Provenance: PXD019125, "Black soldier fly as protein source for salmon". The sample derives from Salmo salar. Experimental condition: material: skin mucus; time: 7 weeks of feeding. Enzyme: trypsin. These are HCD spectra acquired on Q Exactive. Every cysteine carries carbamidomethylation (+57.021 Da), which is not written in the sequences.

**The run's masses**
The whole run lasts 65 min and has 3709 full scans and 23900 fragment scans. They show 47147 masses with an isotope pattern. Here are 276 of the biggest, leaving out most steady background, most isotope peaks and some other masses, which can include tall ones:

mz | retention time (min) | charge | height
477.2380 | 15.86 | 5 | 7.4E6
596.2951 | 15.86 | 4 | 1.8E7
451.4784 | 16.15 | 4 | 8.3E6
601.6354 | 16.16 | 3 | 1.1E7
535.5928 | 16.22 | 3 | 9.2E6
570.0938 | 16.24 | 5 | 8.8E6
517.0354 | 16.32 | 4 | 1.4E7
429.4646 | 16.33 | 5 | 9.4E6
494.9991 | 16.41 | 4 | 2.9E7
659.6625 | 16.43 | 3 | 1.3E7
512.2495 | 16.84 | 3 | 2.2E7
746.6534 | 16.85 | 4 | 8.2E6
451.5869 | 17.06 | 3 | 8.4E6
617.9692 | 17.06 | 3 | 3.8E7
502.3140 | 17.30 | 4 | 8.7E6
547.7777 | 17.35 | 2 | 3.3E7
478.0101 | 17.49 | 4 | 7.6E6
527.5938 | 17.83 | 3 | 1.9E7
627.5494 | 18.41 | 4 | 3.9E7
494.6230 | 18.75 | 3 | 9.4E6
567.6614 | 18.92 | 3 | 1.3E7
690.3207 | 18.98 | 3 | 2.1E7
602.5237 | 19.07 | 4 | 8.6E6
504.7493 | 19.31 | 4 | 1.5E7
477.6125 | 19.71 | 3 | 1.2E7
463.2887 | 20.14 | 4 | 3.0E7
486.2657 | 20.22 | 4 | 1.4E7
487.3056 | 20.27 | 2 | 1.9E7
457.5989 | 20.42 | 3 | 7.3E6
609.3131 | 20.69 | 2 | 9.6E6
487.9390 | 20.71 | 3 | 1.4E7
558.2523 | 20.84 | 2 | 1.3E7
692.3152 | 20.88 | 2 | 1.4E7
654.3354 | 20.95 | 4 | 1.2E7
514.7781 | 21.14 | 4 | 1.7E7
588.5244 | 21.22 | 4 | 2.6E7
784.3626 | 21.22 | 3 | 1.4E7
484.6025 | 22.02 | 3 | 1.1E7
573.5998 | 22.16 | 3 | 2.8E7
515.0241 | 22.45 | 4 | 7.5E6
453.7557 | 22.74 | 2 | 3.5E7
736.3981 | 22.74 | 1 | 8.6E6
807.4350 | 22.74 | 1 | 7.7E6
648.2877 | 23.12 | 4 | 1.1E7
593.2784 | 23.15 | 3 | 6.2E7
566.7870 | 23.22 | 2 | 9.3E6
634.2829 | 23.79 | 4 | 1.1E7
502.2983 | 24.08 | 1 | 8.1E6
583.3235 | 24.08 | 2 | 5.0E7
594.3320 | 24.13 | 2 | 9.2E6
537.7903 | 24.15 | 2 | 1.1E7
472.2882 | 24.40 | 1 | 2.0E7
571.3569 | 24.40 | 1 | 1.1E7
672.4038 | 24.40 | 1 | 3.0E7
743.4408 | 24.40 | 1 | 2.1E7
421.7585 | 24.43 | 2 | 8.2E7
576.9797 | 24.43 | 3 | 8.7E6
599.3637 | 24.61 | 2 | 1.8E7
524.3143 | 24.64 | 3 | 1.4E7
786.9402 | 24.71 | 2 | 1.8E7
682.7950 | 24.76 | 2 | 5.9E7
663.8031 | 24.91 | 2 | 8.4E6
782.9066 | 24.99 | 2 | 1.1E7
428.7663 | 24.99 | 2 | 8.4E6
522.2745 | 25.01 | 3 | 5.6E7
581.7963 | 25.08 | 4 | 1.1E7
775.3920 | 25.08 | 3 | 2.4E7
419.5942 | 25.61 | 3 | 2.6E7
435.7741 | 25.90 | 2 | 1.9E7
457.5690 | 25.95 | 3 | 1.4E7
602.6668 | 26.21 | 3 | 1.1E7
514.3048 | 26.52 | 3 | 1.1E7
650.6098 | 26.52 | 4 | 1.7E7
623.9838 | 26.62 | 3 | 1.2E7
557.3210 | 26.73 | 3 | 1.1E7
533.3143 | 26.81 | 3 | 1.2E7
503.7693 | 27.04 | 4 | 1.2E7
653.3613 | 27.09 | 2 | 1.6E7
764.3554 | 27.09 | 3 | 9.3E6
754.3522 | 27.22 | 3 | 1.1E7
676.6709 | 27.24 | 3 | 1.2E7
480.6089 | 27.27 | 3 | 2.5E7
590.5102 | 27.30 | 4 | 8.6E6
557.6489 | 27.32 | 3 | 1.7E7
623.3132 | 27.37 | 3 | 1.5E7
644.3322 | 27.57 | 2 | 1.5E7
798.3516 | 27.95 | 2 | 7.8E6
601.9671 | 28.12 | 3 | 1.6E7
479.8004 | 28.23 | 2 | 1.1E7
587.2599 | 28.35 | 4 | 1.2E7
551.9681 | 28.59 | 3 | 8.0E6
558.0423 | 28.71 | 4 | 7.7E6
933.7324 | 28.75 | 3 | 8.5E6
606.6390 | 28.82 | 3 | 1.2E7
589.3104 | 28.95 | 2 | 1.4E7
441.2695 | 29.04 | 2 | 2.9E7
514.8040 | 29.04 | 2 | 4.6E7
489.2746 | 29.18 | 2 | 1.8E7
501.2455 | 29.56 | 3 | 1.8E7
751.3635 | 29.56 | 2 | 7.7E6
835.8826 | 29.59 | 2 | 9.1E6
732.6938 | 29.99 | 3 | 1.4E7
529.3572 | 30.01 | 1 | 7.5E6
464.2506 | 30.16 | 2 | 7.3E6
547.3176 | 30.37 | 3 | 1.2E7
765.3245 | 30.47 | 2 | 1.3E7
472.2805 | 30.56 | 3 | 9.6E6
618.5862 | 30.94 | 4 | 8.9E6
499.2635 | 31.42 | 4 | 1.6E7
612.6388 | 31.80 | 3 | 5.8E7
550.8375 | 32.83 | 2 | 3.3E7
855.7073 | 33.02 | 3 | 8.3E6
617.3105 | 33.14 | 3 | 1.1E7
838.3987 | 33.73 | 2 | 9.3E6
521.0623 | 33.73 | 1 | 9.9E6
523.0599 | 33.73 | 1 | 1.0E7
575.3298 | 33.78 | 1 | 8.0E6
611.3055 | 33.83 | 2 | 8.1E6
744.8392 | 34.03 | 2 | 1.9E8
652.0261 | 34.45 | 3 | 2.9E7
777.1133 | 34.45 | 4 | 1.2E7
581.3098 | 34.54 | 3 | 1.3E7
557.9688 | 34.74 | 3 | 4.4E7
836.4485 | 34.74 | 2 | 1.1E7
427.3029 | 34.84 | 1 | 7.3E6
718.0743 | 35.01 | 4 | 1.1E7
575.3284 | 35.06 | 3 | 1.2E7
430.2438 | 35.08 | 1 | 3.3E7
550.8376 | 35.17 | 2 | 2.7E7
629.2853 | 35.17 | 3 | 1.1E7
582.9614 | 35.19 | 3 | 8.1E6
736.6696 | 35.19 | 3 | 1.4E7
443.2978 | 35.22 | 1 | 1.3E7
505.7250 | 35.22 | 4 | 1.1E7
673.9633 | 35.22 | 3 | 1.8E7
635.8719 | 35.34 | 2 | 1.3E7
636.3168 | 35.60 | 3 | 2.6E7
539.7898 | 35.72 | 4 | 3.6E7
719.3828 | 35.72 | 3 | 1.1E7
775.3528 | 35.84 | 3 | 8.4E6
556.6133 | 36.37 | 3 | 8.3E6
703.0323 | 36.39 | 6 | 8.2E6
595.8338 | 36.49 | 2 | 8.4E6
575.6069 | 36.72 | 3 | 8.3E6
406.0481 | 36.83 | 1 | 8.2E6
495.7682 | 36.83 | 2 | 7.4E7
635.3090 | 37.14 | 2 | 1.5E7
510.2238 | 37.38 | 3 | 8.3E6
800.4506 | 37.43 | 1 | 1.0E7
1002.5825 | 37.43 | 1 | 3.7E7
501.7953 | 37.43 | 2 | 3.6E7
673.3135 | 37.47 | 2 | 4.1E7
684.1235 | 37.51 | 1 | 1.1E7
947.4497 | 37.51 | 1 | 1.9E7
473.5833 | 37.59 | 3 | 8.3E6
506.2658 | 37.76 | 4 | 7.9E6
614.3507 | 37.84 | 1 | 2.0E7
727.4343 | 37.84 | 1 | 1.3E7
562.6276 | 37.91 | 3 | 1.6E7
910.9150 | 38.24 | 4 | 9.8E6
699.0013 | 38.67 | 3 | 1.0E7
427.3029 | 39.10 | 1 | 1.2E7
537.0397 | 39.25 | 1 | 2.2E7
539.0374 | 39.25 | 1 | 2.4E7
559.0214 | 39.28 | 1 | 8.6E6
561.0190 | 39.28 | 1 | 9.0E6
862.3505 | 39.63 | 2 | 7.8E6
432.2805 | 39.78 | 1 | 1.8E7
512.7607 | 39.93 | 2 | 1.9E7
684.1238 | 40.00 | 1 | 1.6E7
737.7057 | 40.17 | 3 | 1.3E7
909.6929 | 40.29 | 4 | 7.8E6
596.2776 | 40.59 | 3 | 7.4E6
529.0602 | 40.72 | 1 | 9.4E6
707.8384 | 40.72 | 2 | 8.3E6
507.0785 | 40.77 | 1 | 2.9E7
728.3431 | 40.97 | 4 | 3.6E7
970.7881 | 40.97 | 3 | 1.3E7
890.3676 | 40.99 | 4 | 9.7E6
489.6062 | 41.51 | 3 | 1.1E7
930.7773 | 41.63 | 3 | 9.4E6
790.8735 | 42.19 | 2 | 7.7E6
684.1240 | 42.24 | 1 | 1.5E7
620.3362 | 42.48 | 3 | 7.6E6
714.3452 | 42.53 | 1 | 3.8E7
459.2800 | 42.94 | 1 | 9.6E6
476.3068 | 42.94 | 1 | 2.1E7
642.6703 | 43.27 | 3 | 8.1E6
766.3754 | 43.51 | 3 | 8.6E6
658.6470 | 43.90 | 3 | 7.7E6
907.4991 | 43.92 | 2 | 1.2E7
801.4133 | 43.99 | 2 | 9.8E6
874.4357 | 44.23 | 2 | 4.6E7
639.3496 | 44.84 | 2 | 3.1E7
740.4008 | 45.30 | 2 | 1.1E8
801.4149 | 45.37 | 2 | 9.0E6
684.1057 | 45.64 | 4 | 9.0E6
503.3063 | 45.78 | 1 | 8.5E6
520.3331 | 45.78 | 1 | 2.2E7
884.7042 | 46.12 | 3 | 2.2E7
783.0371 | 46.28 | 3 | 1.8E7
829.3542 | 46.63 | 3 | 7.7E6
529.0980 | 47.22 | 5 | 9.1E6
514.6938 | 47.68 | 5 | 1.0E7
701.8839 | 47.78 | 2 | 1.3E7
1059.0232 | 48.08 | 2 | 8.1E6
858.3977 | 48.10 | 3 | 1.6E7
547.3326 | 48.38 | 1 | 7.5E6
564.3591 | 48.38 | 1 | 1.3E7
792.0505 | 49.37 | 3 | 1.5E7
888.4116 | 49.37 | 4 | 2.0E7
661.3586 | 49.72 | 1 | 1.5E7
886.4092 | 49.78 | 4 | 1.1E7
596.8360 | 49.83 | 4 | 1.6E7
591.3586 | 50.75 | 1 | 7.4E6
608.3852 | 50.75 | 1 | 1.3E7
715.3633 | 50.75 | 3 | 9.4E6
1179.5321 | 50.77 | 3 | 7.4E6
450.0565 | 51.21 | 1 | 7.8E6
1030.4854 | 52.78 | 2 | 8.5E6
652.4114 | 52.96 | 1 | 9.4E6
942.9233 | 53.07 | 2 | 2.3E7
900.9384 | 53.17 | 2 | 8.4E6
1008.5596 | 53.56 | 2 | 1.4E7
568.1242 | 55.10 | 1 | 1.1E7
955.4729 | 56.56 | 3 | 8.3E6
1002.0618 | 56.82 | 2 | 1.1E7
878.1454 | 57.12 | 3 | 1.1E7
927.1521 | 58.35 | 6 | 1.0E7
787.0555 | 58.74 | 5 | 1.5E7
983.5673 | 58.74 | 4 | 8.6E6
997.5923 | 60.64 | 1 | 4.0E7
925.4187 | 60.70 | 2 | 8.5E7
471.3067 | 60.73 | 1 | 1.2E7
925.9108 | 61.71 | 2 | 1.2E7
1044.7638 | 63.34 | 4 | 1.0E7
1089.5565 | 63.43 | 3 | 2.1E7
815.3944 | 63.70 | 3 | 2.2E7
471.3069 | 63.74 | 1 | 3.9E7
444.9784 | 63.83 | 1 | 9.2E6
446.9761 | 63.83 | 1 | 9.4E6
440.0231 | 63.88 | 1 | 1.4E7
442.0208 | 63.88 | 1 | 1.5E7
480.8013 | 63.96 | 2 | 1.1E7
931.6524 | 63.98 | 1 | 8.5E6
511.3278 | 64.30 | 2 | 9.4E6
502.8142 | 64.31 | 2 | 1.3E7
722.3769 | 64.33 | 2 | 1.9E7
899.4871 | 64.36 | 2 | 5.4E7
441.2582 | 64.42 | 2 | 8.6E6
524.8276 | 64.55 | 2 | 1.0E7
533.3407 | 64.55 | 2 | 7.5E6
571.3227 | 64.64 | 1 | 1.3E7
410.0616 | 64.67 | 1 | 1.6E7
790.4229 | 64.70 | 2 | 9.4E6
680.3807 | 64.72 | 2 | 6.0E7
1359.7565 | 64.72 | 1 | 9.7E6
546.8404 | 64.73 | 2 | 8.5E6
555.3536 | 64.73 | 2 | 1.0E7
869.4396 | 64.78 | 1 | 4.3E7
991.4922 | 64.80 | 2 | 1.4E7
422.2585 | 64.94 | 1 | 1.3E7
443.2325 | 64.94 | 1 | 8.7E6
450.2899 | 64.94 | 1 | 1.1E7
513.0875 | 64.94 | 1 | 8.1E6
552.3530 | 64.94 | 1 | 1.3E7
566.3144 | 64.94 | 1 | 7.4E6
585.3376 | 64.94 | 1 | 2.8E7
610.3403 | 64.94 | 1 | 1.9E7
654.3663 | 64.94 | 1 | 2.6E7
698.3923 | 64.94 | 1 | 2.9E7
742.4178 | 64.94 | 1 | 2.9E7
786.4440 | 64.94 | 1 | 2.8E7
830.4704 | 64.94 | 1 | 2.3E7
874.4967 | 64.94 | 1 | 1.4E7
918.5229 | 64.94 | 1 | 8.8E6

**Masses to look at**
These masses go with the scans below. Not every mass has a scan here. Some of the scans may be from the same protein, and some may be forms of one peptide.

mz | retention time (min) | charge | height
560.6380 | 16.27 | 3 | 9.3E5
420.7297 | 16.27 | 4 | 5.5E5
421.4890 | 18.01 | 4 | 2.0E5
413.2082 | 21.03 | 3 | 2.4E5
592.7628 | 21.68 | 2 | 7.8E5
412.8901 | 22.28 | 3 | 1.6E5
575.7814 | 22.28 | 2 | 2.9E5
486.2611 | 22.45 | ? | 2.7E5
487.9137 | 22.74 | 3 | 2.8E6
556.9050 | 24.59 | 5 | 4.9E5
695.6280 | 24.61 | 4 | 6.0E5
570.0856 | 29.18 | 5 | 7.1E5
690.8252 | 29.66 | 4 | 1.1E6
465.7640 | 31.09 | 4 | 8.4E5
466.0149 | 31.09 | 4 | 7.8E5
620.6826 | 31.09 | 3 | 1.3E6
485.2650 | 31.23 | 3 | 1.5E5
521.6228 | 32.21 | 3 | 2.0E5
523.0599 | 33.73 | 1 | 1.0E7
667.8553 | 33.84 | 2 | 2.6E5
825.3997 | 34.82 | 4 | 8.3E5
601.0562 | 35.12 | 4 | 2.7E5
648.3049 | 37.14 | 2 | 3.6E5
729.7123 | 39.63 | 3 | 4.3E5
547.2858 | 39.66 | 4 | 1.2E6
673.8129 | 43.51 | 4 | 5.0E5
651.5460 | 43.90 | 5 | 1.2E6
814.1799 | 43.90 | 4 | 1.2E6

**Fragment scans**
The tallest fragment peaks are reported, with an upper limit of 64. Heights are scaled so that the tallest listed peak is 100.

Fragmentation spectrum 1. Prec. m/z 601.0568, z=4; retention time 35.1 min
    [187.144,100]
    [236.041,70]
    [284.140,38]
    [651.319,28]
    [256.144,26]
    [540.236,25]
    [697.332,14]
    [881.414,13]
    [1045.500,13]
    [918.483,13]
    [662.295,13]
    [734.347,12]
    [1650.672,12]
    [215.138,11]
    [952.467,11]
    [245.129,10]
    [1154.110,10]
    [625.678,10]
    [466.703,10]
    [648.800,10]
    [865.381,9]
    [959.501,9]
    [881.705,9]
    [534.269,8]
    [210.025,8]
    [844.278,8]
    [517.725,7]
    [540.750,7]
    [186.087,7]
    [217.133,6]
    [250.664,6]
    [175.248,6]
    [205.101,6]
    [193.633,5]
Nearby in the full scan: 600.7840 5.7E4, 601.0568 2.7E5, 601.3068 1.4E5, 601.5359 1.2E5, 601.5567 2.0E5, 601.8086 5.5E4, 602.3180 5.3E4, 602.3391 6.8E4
Call: TIPWLENRAPEKTMAEMQQK, 90%
Ion assignments: 187.144 is a2, 215.138 is b2, 534.269 is y4, 697.332 is y17^3, 734.347 is y6, 865.381 is y7, 952.467 is y16^2, 1045.500 is y17^2

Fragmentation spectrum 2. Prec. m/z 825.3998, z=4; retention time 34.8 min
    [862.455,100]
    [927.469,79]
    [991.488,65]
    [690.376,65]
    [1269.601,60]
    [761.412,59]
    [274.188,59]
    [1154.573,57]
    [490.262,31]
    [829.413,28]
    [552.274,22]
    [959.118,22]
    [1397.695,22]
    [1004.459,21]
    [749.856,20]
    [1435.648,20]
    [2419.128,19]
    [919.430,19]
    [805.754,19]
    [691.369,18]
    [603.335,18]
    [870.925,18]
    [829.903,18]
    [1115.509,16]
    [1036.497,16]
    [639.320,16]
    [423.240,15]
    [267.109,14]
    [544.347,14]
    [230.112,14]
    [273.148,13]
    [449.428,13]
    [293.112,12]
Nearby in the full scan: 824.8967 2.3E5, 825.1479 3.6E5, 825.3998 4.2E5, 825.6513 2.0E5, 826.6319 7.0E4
Call: ATIHESWTDGKEAMLTQKDYETASLSEVR via the M+2 peak, 90% or ATIHESWTDGKEAMLTQ(deam)KDYETASLSEVR via the M+1 peak, 10%
Either deamidation, or the instrument picked a heavier isotope.
Ion assignments for the leading candidate: 230.112 is TQ internal, 267.109 is HE internal, 274.188 is y2, 293.112 is YE internal, 423.240 is b4, 490.262 is y4, 552.274 is b5, 603.335 is y5, 639.320 is b6, 690.376 is y6, 761.412 is y7, 862.455 is y8, 927.469 is y16-NH3^2, 991.488 is y9, 1004.459 is y26^3, 1154.573 is y10, 1269.601 is y11, 1397.695 is y12

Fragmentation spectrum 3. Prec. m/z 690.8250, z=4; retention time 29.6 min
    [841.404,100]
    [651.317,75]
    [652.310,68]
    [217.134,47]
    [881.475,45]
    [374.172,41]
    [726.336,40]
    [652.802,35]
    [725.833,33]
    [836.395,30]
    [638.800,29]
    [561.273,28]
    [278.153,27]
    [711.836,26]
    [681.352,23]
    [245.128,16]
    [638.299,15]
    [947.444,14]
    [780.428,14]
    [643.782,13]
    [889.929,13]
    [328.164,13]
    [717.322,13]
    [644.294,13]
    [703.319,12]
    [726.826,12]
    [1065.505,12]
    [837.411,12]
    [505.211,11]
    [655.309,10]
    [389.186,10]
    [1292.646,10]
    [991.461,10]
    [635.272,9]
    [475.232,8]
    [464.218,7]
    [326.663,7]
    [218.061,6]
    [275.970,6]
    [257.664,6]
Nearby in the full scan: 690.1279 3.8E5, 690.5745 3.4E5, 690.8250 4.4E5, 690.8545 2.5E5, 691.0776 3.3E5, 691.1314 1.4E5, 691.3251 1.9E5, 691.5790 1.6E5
Call: WGKEEREHNHFPFTQGQPFEMK via the M+1 peak, 90%
Ion assignments: 278.153 is y2, 374.172 is PFE internal, 389.186 is y3-H2O, 505.211 is PFEM internal, 643.782 is b10-NH3^2, 651.317 is y5, 655.309 is y11^2, 717.322 is b11-NH3^2, 725.833 is b11^2, 726.336 is b11^2 13C, 836.395 is y7, 1065.505 is y9

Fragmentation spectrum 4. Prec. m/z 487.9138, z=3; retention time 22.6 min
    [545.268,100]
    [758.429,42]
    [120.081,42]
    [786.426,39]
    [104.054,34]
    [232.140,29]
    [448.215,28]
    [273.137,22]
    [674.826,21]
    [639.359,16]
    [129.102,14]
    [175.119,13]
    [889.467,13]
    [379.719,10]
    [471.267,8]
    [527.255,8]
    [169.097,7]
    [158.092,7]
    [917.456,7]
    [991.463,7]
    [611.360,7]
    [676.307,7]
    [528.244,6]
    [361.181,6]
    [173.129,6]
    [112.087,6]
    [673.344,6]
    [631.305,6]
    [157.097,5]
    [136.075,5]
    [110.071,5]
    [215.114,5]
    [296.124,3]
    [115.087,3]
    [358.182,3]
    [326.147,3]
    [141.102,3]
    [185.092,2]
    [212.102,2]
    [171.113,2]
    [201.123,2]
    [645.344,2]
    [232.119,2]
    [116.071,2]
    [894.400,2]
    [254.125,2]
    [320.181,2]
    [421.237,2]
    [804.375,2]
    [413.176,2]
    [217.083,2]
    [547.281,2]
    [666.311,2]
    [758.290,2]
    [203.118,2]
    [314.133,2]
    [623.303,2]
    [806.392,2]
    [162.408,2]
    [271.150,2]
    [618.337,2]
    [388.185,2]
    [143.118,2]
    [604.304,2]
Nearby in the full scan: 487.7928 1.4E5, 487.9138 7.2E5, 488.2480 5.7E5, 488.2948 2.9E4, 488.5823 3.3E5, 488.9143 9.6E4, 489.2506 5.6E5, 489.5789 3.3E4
Call: LSNRPAFMPSEGR, 80% or ISNRPAFMPSEGR, 15%
These differ only by I and L, which have the same mass.
Ion assignments for the leading candidate: 104.054 is Imm-M, 112.087 is Imm-R-NH3, 120.081 is Imm-F, 141.102 is PA-CO internal, 157.097 is PS-CO internal, 158.092 is y1-NH3, 169.097 is PA internal, 173.129 is a2, 175.119 is y1, 185.092 is PS internal, 201.123 is b2, 215.114 is y2-NH3, 217.083 is SE internal, 232.140 is y2, 271.150 is NR internal, 273.137 is y5^2, 296.124 is PSE-H2O internal, 314.133 is PSE internal, 320.181 is b6^2, 358.182 is SNR internal, 361.181 is y3, 448.215 is y4, 471.267 is b4, 527.255 is y5-H2O, 528.244 is y5-NH3, 545.268 is y5, 611.360 is a6, 631.305 is y11^2, 639.359 is b6, 666.311 is y12-NH3^2, 674.826 is y12^2, 676.307 is y6, 758.429 is a7, 786.426 is b7, 889.467 is a8, 894.400 is y8, 917.456 is b8, 991.463 is y9

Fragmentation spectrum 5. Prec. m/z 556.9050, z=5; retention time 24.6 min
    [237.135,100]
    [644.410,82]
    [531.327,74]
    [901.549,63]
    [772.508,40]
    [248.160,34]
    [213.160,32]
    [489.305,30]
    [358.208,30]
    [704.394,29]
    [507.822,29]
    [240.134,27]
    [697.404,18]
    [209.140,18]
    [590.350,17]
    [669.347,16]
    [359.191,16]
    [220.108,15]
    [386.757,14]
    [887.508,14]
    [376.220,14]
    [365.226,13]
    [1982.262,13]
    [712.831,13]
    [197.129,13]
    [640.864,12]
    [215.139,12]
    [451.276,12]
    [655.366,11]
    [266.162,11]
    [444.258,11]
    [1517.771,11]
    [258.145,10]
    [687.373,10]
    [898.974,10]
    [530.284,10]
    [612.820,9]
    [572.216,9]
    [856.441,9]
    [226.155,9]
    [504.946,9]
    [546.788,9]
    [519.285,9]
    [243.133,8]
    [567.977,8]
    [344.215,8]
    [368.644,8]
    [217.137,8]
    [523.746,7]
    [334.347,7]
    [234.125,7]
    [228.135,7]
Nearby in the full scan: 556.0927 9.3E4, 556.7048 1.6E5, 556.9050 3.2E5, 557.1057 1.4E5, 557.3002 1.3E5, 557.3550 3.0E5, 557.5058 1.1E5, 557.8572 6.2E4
Call: VHKPPKVQEKCQLEINFNTLQTK via the M+1 peak, 90%
Ion assignments: 209.140 is a2, 237.135 is b2, 248.160 is y2, 344.215 is b6^2, 358.208 is y3-H2O, 359.191 is y3-NH3, 365.226 is b3, 376.220 is y3, 489.305 is y4, 567.977 is b14^3, 590.350 is y5, 687.373 is y6-NH3, 704.394 is y6

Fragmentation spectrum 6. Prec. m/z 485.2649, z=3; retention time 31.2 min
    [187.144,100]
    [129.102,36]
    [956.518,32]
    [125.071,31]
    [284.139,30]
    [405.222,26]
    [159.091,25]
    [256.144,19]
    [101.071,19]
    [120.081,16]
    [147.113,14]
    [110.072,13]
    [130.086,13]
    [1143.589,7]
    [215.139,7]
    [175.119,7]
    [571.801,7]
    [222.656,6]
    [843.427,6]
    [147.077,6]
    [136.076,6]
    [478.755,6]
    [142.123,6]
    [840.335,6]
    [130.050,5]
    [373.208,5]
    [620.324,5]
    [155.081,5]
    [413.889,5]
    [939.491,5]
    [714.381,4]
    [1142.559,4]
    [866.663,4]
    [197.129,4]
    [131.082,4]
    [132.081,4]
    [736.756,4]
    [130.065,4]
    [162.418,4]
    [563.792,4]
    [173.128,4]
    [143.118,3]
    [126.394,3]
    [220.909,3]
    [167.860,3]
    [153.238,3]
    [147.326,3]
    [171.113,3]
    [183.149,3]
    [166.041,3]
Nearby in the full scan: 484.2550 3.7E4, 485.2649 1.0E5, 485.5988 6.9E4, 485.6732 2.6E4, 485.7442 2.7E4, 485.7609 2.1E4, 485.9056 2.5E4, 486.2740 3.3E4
Relative to scan 1, the neutral mass is about 947.43 Da lighter. The peaks in common include that scan's b2. Shifted by that mass, divided by the ion's charge: that scan's y16^2 to 478.755 (y8^2 here), y17^2 to 571.801 (y9^2 here).
Call: TIPWLENRAPEK, 99%
Ion assignments: 129.102 is y1-H2O, 130.086 is y1-NH3, 147.113 is y1, 159.091 is Imm-W, 187.144 is a2, 197.129 is b2-H2O, 215.139 is b2, 256.144 is PW-CO internal, 284.139 is PW internal, 373.208 is y3, 413.889 is y10^3, 478.755 is y8^2, 571.801 is y9^2, 620.324 is y10^2, 714.381 is y6, 843.427 is y7, 939.491 is y8-NH3, 956.518 is y8

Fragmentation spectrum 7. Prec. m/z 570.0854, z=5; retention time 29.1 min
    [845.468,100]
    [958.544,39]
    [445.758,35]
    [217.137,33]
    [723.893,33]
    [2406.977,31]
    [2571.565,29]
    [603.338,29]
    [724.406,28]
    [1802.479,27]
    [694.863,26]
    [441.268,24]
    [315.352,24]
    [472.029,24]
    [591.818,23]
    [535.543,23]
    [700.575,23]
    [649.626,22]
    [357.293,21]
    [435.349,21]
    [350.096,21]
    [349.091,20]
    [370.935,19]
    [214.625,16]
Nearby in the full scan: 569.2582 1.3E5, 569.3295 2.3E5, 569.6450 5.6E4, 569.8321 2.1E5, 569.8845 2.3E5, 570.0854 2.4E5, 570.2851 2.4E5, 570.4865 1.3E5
Call: IMCTNNEFRVAVNNSHLLEYKHR via the M+1 peak, 55%
Ion assignments: 217.137 is a2, 591.818 is y9^2, 603.338 is y4, 845.468 is y6, 958.544 is y7

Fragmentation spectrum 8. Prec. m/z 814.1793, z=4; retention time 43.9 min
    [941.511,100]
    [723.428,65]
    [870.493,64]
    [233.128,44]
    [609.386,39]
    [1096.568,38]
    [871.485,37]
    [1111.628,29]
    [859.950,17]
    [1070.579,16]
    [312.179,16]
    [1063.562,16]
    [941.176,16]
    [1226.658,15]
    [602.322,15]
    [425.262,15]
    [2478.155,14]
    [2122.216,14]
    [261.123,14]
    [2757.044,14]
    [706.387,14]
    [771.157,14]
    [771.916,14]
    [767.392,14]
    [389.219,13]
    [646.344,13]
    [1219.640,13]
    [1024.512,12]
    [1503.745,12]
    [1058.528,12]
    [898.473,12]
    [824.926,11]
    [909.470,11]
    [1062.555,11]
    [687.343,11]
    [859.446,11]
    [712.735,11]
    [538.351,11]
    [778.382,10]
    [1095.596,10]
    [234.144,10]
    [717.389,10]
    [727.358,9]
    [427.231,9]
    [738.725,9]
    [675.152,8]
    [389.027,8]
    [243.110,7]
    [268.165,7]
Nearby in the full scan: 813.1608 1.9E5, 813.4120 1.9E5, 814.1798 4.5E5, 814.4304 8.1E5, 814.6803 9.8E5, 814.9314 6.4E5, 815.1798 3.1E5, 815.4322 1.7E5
Call: TAPYKNVNVQNFHISWKDGLAFNALIHR, 90%
Ion assignments: 312.179 is y2, 389.219 is PYK internal, 425.262 is y3, 427.231 is y7-NH3^2, 538.351 is y4, 609.386 is y5, 723.428 is y6, 771.157 is y26^4, 870.493 is y7, 898.473 is y23^3, 941.176 is y24^3, 1111.628 is y10, 1226.658 is y11

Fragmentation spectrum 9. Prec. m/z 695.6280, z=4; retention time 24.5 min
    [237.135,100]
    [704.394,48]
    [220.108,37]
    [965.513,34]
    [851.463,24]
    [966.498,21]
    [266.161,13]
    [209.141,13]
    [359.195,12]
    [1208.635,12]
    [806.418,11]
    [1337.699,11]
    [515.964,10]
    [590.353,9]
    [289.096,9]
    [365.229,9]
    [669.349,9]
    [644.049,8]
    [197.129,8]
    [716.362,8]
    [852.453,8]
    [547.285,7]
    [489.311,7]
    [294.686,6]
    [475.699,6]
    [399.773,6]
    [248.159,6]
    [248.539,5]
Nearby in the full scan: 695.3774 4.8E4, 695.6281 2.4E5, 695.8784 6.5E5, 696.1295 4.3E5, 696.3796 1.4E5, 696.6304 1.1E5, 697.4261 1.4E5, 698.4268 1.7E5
Call: VHKPPKVQEKCQLEINFNTLQTK, 90%
Ion assignments: 209.141 is a2, 237.135 is b2, 248.159 is y2, 266.161 is HK internal, 289.096 is CQ internal, 359.195 is y3-NH3, 365.229 is b3, 489.311 is y4, 590.353 is y5, 704.394 is y6, 851.463 is y7, 965.513 is y8

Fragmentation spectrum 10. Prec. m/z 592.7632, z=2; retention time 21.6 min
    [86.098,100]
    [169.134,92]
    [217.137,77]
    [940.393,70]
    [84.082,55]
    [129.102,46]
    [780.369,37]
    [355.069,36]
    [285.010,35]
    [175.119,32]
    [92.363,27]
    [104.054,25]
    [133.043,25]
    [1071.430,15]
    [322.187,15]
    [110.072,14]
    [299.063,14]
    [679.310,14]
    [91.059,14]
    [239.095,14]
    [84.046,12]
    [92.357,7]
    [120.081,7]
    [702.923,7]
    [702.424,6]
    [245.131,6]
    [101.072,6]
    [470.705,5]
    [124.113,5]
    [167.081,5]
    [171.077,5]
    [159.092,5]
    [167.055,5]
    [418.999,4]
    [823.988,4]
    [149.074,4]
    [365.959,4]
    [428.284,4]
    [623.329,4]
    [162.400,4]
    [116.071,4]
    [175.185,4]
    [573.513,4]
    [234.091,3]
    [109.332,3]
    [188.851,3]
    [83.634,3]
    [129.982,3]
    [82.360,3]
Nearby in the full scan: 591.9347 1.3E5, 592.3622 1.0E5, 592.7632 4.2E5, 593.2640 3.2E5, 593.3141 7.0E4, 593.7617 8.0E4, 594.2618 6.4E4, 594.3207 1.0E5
Call: IMCTNNEFR, 99%
Ion assignments: 84.046 is Imm-E-H2O, 86.098 is Imm-L/I, 104.054 is Imm-M, 120.081 is Imm-F, 133.043 is Imm-C(cam), 175.119 is y1, 217.137 is a2, 245.131 is b2, 322.187 is y2, 470.705 is y7^2, 679.310 is y5, 780.369 is y6, 940.393 is y7, 1071.430 is y8

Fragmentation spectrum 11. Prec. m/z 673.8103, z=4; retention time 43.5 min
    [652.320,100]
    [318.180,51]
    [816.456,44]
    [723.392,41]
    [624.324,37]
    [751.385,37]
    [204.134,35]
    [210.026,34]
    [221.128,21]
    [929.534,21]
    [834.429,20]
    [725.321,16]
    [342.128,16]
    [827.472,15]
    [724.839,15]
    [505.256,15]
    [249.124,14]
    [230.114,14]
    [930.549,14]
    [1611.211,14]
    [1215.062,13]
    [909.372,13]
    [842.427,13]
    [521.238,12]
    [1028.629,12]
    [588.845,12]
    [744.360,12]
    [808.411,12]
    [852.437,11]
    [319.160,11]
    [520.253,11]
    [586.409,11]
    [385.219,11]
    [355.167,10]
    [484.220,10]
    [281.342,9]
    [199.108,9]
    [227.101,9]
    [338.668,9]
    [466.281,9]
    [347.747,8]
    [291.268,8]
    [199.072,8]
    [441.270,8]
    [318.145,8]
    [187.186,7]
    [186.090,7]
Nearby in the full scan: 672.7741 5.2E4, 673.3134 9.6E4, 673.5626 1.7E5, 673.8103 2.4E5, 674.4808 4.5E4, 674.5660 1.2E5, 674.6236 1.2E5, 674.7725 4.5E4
Call: SRGFGFVTFENPEDAKDAMAAMN(deam)GK via the M+1 peak, 90%
Ion assignments: 204.134 is y2, 319.160 is y3, 342.128 is PED internal, 505.256 is b5, 521.238 is y5, 624.324 is a6, 652.320 is b6, 723.392 is a7, 725.321 is y14^2, 751.385 is b7, 834.429 is b8-H2O, 852.437 is b8, 909.372 is y9

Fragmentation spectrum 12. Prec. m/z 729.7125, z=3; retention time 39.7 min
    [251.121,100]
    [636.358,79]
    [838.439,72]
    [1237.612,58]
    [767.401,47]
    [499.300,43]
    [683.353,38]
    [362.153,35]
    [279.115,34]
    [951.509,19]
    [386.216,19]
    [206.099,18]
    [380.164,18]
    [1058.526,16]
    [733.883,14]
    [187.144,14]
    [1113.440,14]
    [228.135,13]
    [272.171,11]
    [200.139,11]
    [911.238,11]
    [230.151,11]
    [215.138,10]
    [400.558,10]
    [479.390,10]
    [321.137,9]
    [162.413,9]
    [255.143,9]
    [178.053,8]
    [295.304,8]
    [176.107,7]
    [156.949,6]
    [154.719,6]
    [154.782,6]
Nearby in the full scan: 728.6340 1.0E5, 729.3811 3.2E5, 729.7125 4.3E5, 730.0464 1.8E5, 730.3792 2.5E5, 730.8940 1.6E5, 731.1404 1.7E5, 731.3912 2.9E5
Call: MFTLNLTKGNDIAMHINPR via the M+1 peak, 99%
Ion assignments: 187.144 is TL-CO internal, 200.139 is LN-CO internal, 215.138 is TL internal, 228.135 is LN internal, 230.151 is TK internal, 251.121 is a2, 255.143 is y2-NH3, 272.171 is y2, 279.115 is b2, 362.153 is b3-H2O, 380.164 is b3, 386.216 is y3, 499.300 is y4, 636.358 is y5, 683.353 is y12^2, 733.883 is y13^2, 767.401 is y6, 838.439 is y7, 951.509 is y8, 1237.612 is y11

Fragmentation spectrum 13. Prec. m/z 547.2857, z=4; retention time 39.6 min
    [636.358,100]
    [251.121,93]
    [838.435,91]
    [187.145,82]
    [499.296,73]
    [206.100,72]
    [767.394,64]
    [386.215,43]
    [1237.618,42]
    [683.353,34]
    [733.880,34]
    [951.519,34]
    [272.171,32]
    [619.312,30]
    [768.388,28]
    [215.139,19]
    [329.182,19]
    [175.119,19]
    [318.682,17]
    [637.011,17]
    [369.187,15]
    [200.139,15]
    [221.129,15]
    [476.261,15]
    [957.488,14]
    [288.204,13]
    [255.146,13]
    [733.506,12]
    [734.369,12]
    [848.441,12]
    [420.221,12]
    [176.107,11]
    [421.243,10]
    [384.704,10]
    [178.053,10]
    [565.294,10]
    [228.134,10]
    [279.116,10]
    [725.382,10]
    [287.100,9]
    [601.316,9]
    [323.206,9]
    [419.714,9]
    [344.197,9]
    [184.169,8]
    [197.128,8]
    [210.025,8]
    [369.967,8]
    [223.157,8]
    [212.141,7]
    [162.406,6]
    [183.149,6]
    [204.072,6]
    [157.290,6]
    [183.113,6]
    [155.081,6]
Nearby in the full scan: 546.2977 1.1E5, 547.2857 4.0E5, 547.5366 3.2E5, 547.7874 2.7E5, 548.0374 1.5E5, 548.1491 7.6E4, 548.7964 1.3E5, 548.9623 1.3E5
Call: MFTLNLTKGNDIAMHINPR, 99%
Ion assignments: 175.119 is y1, 187.145 is TL-CO internal, 197.128 is TL-H2O internal, 200.139 is LN-CO internal, 215.139 is TL internal, 228.134 is LN internal, 251.121 is a2, 255.146 is y2-NH3, 272.171 is y2, 279.116 is b2, 287.100 is GND internal, 318.682 is y5^2, 329.182 is TLN internal, 369.187 is y3-NH3, 386.215 is y3, 476.261 is y8^2, 499.296 is y4, 565.294 is y15^3, 619.312 is y11^2, 636.358 is y5, 683.353 is y12^2, 733.880 is y13^2, 767.394 is y6, 838.435 is y7, 951.519 is y8, 1237.618 is y11

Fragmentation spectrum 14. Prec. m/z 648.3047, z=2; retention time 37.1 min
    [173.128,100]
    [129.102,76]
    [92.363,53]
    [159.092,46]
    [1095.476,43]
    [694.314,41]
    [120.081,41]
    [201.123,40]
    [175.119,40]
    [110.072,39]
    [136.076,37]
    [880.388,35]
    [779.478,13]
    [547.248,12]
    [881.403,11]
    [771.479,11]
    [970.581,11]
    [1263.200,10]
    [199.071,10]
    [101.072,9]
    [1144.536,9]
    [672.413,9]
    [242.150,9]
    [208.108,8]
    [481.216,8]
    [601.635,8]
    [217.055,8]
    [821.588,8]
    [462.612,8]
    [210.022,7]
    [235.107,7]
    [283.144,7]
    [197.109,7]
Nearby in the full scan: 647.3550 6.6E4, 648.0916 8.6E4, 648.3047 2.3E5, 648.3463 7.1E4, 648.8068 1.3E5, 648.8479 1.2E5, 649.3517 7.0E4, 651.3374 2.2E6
Call: SLSGAWFNEER, 90%
Ion assignments: 120.081 is Imm-F, 159.092 is Imm-W, 173.128 is a2, 175.119 is y1, 201.123 is b2, 547.248 is y4, 694.314 is y5, 880.388 is y6, 1095.476 is y9

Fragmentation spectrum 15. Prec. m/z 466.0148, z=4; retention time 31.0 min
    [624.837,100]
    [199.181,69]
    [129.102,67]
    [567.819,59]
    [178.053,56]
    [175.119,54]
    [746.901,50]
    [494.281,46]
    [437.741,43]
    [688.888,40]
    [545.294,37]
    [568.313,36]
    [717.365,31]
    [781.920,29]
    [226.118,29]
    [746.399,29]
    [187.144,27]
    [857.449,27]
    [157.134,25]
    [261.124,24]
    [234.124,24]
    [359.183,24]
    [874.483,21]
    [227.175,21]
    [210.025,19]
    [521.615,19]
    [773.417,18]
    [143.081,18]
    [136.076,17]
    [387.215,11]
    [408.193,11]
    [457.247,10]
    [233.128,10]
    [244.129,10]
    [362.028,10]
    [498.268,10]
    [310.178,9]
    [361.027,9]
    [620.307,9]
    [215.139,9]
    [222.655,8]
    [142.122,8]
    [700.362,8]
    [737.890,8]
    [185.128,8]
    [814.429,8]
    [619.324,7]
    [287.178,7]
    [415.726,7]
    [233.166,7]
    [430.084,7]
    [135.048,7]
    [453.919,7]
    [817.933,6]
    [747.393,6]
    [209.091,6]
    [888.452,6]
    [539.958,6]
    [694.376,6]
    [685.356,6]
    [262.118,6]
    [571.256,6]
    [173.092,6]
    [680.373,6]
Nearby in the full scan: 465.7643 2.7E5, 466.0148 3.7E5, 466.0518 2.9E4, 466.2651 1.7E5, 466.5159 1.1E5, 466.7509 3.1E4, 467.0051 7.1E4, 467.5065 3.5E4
Call: ILAADKNFITAEELRR via the M+1 peak, 99%
Ion assignments: 143.081 is AA internal, 157.134 is LA-CO internal, 173.092 is TA internal, 175.119 is y1, 185.128 is LA internal, 187.144 is IT-CO internal, 199.181 is a2, 215.139 is IT internal, 222.655 is y3^2, 227.175 is b2, 234.124 is NF-CO internal, 244.129 is DK internal, 262.118 is NF internal, 287.178 is y4^2, 387.215 is y6^2, 437.741 is y7^2, 494.281 is y8^2, 521.615 is y13^3, 545.294 is y14^3, 567.819 is y9^2, 624.837 is y10^2, 680.373 is y11-NH3^2, 685.356 is y5-NH3, 688.888 is y11^2, 700.362 is b13-NH3^2, 737.890 is y12-NH3^2, 746.399 is y12^2, 746.901 is y12^2 13C, 773.417 is y6, 781.920 is y13^2, 857.449 is y7-NH3, 874.483 is y7

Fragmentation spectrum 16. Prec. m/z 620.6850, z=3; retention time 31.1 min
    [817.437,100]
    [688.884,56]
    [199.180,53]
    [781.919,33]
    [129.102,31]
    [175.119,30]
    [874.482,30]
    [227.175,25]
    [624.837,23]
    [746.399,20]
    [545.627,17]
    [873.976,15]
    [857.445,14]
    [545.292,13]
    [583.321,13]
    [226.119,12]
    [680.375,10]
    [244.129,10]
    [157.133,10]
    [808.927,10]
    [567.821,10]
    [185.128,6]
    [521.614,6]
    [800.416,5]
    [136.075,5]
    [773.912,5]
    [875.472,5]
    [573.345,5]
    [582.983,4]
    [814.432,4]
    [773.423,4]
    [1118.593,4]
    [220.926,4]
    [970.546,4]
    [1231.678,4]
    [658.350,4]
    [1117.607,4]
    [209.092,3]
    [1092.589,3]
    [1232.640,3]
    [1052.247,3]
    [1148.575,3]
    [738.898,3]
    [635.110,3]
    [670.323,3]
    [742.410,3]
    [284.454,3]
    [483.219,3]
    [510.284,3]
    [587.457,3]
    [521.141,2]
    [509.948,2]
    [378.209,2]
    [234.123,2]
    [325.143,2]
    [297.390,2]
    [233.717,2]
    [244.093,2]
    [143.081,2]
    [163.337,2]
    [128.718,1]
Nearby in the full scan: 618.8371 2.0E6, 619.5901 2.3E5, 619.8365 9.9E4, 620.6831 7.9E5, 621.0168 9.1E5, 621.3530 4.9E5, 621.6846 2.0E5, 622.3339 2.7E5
Call: ILAADKNFITAEELRR, 99%
Ion assignments: 143.081 is AA internal, 157.133 is LA-CO internal, 175.119 is y1, 185.128 is LA internal, 199.180 is a2, 227.175 is b2, 244.129 is DK internal, 378.209 is y6-H2O^2, 521.614 is y13^3, 545.292 is y14^3, 545.627 is y14^3 13C, 567.821 is y9^2, 573.345 is y4, 624.837 is y10^2, 680.375 is y11-NH3^2, 688.884 is y11^2, 746.399 is y12^2, 773.423 is y6, 781.919 is y13^2, 808.927 is y14-NH3^2, 817.437 is y14^2, 857.445 is y7-NH3, 873.976 is y15^2, 874.482 is y7, 1117.607 is y9-NH3

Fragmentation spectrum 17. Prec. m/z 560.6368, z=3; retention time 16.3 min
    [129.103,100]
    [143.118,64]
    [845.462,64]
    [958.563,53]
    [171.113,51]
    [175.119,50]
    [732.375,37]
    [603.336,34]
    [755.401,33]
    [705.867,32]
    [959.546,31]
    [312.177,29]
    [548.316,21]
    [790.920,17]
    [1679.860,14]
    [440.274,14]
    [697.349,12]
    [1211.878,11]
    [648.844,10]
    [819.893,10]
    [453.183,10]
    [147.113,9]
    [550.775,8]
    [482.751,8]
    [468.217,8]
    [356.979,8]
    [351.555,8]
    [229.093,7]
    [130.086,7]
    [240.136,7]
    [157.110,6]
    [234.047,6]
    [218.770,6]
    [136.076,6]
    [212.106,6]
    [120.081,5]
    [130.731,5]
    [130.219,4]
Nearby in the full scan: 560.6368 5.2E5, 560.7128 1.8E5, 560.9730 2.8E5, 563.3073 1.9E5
Call: VAVNNSHLLEYKHR, 99%
Ion assignments: 136.076 is Imm-Y, 143.118 is a2, 157.110 is y1-H2O, 171.113 is b2, 175.119 is y1, 229.093 is NN internal, 312.177 is y2, 440.274 is y3, 453.183 is NNSH internal, 603.336 is y4, 648.844 is y10^2, 697.349 is y11-NH3^2, 705.867 is y11^2, 732.375 is y5, 755.401 is y12^2, 790.920 is y13^2, 845.462 is y6

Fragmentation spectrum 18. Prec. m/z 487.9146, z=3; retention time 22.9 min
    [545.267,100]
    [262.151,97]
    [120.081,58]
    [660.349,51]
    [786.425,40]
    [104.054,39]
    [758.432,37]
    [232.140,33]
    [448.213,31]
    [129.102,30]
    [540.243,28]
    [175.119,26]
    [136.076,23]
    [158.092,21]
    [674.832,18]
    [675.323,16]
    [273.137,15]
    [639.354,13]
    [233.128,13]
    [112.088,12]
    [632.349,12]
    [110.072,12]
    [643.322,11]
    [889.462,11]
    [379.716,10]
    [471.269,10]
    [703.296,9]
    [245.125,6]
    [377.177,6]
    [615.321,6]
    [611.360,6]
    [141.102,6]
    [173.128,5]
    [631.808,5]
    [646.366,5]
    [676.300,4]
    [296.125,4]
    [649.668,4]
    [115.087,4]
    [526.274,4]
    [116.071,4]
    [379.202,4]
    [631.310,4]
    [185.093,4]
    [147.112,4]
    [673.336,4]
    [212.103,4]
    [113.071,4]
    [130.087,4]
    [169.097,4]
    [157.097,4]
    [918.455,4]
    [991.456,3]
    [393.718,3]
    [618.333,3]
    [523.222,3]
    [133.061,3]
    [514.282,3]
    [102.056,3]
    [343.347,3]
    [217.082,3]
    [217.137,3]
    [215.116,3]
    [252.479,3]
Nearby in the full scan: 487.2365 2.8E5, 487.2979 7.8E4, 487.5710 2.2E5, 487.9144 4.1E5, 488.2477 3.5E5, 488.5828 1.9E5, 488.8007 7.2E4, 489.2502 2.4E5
Call: LSNRPAFMPSEGR, 80% or ISNRPAFMPSEGR, 15%
These differ only by I and L, which have the same mass.
Ion assignments for the leading candidate: 102.056 is Imm-E, 104.054 is Imm-M, 112.088 is Imm-R-NH3, 120.081 is Imm-F, 141.102 is PA-CO internal, 157.097 is PS-CO internal, 158.092 is y1-NH3, 169.097 is PA internal, 173.128 is a2, 175.119 is y1, 185.093 is PS internal, 215.116 is y2-NH3, 217.082 is SE internal, 232.140 is y2, 273.137 is y5^2, 393.718 is b7^2, 448.213 is y4, 471.269 is b4, 545.267 is y5, 611.360 is a6, 631.310 is y11^2, 631.808 is y11^2 13C, 639.354 is b6, 674.832 is y12^2, 676.300 is y6, 758.432 is a7, 786.425 is b7, 991.456 is y9

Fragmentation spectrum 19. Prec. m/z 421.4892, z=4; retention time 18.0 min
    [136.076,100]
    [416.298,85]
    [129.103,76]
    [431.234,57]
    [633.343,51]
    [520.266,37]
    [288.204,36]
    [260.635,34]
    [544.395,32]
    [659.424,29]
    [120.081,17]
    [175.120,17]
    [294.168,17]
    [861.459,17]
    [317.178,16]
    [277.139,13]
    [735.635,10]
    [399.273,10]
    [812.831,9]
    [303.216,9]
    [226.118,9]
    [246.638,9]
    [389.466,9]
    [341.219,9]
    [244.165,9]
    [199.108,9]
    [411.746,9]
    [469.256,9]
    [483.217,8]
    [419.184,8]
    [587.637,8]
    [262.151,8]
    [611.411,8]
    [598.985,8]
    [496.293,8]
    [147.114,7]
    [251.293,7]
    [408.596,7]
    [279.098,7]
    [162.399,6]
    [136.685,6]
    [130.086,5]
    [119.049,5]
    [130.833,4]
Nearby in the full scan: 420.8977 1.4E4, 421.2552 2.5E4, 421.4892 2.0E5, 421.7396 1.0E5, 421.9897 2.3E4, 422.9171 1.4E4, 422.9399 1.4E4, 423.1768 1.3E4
Call: HRPELIDYDKLRK, 99%
Ion assignments: 129.103 is y1-H2O, 130.086 is y1-NH3, 136.076 is Imm-Y, 147.114 is y1, 260.635 is b4^2, 277.139 is b2-NH3, 279.098 is DY internal, 294.168 is b2, 303.216 is y2, 317.178 is b5^2, 399.273 is y3-NH3, 411.746 is y6^2, 416.298 is y3, 431.234 is b7^2, 469.256 is y7^2, 496.293 is RPEL internal, 520.266 is b4, 544.395 is y4, 633.343 is b5, 659.424 is y5, 861.459 is b7

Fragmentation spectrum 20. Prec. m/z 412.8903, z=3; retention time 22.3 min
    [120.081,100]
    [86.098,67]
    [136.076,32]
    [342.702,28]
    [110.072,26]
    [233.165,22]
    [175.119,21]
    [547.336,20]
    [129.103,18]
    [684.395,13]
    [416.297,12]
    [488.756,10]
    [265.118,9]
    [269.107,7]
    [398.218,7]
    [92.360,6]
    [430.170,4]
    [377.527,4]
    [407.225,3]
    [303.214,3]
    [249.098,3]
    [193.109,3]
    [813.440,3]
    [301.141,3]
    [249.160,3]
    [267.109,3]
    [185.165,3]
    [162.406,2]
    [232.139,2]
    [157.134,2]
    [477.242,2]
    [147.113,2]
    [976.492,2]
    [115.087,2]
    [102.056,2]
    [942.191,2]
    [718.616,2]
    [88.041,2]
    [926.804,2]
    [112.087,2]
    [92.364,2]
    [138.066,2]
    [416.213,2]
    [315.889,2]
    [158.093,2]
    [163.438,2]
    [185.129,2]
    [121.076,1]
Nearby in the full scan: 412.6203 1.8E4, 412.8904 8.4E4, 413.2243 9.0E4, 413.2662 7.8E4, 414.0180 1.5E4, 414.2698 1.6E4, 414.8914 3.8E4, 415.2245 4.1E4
Call: FIYEHMIKR, 99%
Ion assignments: 86.098 is Imm-L/I, 102.056 is Imm-E, 110.072 is Imm-H, 112.087 is Imm-R-NH3, 120.081 is Imm-F, 136.076 is Imm-Y, 158.093 is y1-NH3, 175.119 is y1, 233.165 is a2, 249.098 is EH-H2O internal, 267.109 is EH internal, 269.107 is HM internal, 303.214 is y2, 342.702 is y5^2, 398.218 is y6-H2O^2, 407.225 is y6^2, 416.297 is y3, 430.170 is YEH internal, 488.756 is y7^2, 547.336 is y4, 684.395 is y5, 813.440 is y6, 976.492 is y7

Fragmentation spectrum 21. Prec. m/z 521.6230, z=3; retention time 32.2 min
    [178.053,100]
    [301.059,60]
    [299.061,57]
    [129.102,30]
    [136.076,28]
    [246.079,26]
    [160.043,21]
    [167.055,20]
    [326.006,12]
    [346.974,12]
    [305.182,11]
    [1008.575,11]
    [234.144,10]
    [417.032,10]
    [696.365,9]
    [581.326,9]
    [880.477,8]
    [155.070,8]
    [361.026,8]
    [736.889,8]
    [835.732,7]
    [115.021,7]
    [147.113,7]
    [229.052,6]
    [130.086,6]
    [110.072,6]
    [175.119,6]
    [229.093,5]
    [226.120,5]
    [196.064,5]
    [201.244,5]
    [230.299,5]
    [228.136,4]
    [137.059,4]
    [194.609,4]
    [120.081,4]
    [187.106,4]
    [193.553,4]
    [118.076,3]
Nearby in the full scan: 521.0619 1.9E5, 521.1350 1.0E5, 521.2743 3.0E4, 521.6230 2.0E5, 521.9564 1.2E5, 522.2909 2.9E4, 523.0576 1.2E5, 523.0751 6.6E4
Call: INNVNKALDYIASK, 99%
Ion assignments: 129.102 is y1-H2O, 130.086 is y1-NH3, 136.076 is Imm-Y, 147.113 is y1, 228.136 is b2, 234.144 is y2, 305.182 is y3, 581.326 is y5, 696.365 is y6, 880.477 is y8, 1008.575 is y9

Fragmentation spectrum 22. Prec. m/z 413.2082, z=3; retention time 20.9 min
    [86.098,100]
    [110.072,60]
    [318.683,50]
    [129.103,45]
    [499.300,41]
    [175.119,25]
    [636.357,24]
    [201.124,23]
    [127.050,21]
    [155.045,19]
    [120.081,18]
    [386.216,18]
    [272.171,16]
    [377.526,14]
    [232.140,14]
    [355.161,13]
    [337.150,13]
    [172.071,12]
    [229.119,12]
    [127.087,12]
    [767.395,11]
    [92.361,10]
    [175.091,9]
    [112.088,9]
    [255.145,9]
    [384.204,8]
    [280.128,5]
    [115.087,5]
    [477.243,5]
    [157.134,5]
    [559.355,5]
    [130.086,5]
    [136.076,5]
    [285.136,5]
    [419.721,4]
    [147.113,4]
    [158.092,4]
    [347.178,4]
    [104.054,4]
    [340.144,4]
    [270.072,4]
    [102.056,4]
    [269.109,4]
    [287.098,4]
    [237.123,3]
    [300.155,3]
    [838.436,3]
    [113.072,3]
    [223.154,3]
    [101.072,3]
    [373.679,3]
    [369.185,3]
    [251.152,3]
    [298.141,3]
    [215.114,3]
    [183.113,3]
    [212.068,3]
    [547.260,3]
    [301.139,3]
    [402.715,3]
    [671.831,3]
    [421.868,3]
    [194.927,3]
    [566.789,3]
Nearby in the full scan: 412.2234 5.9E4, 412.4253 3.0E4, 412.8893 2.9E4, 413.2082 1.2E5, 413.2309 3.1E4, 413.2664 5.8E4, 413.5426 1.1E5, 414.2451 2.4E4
Compared with scan 13, the neutral mass is about 948.51 Da lighter. The peaks in common include that scan's y1, y2, y3, y4, y5, y5^2, y6 and y7.
Call: GNDIAMHINPR, 99%
Ion assignments: 86.098 is Imm-L/I, 104.054 is Imm-M, 110.072 is Imm-H, 112.088 is Imm-R-NH3, 155.045 is b2-NH3, 158.092 is y1-NH3, 172.071 is b2, 175.119 is y1, 201.124 is DI-CO internal, 223.154 is HI-CO internal, 229.119 is DI internal, 251.152 is HI internal, 255.145 is y2-NH3, 269.109 is MH internal, 270.072 is b3-NH3, 272.171 is y2, 287.098 is b3, 300.155 is DIA internal, 318.683 is y5^2, 340.144 is AMH internal, 369.185 is y3-NH3, 384.204 is y6^2, 386.216 is y3, 419.721 is y7^2, 499.300 is y4, 636.357 is y5, 767.395 is y6, 838.436 is y7

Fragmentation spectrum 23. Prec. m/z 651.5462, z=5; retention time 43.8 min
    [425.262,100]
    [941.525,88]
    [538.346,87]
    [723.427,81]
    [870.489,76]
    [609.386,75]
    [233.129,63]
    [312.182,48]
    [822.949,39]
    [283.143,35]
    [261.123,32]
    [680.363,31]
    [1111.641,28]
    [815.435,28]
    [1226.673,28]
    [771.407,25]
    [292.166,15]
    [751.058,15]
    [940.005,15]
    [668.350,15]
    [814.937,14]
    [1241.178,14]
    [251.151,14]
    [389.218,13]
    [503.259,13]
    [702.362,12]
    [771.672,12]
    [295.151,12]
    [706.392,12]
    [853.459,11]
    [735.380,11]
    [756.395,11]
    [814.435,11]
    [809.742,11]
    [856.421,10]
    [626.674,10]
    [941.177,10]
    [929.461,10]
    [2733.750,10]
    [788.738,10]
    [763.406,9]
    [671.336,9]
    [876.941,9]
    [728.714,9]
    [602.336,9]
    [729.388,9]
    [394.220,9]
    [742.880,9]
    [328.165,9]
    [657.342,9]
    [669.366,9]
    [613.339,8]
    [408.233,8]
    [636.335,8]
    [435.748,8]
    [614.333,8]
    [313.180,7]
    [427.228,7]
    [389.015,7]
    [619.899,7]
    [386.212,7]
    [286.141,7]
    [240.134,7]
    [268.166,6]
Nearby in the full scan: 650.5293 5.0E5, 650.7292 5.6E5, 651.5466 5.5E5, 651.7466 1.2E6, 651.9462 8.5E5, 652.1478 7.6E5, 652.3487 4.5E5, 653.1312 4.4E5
Same neutral mass as scan 8, in a different charge state and at about the same time. Recurring here: that scan's y3, y4, y5, y6, y7, y10, y11 and y24^3.
Call: TAPYKNVNVQNFHISWKDGLAFNALIHR, 90%
Ion assignments: 233.129 is PY-CO internal, 251.151 is HI internal, 261.123 is PY internal, 286.141 is DGL internal, 292.166 is YK internal, 295.151 is y2-NH3, 312.182 is y2, 389.218 is PYK internal, 408.233 is y3-NH3, 425.262 is y3, 427.228 is NVNV internal, 435.748 is y7^2, 503.259 is PYKN internal, 538.346 is y4, 609.386 is y5, 626.674 is y16^3, 657.342 is b6-H2O, 669.366 is y12-NH3^2, 706.392 is y6-NH3, 723.427 is y6, 756.395 is y19^3, 814.435 is y14^2, 814.937 is y14^2 13C, 853.459 is y7-NH3, 870.489 is y7, 941.177 is y24^3, 941.525 is y8, 1111.641 is y10, 1226.673 is y11

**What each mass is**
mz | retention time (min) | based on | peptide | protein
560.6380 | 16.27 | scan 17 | VAVNNSHLLEYKHR | lgals3b
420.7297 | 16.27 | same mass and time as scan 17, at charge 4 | VAVNNSHLLEYKHR | lgals3b
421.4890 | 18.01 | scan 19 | HRPELIDYDKLRK | Alpha-actinin-4 isoform X5 (A0A1S3NRI9)
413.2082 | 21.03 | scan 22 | GNDIAMHINPR | lgals3b
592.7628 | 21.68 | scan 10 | IMCTNNEFR | lgals3b
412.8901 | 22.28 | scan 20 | FIYEHMIKR | Syntenin-1 (A0A1S3ME41)
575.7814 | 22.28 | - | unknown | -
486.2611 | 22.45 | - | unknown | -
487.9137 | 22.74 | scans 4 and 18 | LSNRPAFMPSEGR (I or L uncertain) | Alpha-actinin-4 isoform X5 (A0A1S3NRI9)
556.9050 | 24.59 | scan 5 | VHKPPKVQEKCQLEINFNTLQTK via the M+1 peak | Alpha-actinin-4 isoform X5 (A0A1S3NRI9)
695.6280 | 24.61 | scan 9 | VHKPPKVQEKCQLEINFNTLQTK | Alpha-actinin-4 isoform X5 (A0A1S3NRI9)
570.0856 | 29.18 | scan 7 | IMCTNNEFRVAVNNSHLLEYKHR via the M+1 peak (uncertain) | lgals3b, if the peptide is right
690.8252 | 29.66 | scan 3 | WGKEEREHNHFPFTQGQPFEMK via the M+1 peak | lgals3b
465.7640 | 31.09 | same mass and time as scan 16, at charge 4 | ILAADKNFITAEELRR | a variant or close relative of Alpha-actinin-4 isoform X5 (A0A1S3NRI9)
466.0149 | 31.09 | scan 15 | ILAADKNFITAEELRR via the M+1 peak | a variant or close relative of Alpha-actinin-4 isoform X5 (A0A1S3NRI9)
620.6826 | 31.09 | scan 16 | ILAADKNFITAEELRR | a variant or close relative of Alpha-actinin-4 isoform X5 (A0A1S3NRI9)
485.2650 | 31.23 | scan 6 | TIPWLENRAPEK | Alpha-actinin-4 isoform X5 (A0A1S3NRI9)
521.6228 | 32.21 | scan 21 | INNVNKALDYIASK | Alpha-actinin-4 isoform X5 (A0A1S3NRI9)
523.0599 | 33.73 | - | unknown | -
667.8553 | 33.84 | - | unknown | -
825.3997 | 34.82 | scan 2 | ATIHESWTDGKEAMLTQKDYETASLSEVR via the M+2 peak | Alpha-actinin-4 isoform X5 (A0A1S3NRI9)
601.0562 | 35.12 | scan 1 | TIPWLENRAPEKTMAEMQQK | Alpha-actinin-4 isoform X5 (A0A1S3NRI9)
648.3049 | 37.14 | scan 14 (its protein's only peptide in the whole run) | SLSGAWFNEER | sytl1 (rests on one peptide)
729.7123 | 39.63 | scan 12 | MFTLNLTKGNDIAMHINPR via the M+1 peak | lgals3b
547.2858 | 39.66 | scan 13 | MFTLNLTKGNDIAMHINPR | lgals3b
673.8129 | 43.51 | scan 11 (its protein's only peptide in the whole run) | SRGFGFVTFENPEDAKDAMAAMN(deam)GK via the M+1 peak | Cold-inducible RNA-binding protein B-like isoform X2 (B5DGP8) (rests on one peptide)
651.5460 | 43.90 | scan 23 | TAPYKNVNVQNFHISWKDGLAFNALIHR | Alpha-actinin-4 isoform X5 (A0A1S3NRI9)
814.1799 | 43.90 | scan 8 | TAPYKNVNVQNFHISWKDGLAFNALIHR | Alpha-actinin-4 isoform X5 (A0A1S3NRI9)

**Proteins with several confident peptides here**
- Scans 1, 2, 4, 5, 6, 8, 9, 15, 16, 18, 19, 21 and 23: 9 peptides of Alpha-actinin-4 isoform X5 (LOC106580854, A0A1S3NRI9) or of its close relatives.
- Scans 3, 10, 12, 13, 17 and 22: 5 peptides of Galectin (lgals3b, A0A1S3RDP5). These scans cover residues 146-164 and 183-227 of its 255 residues. Scan 7 may belong here too.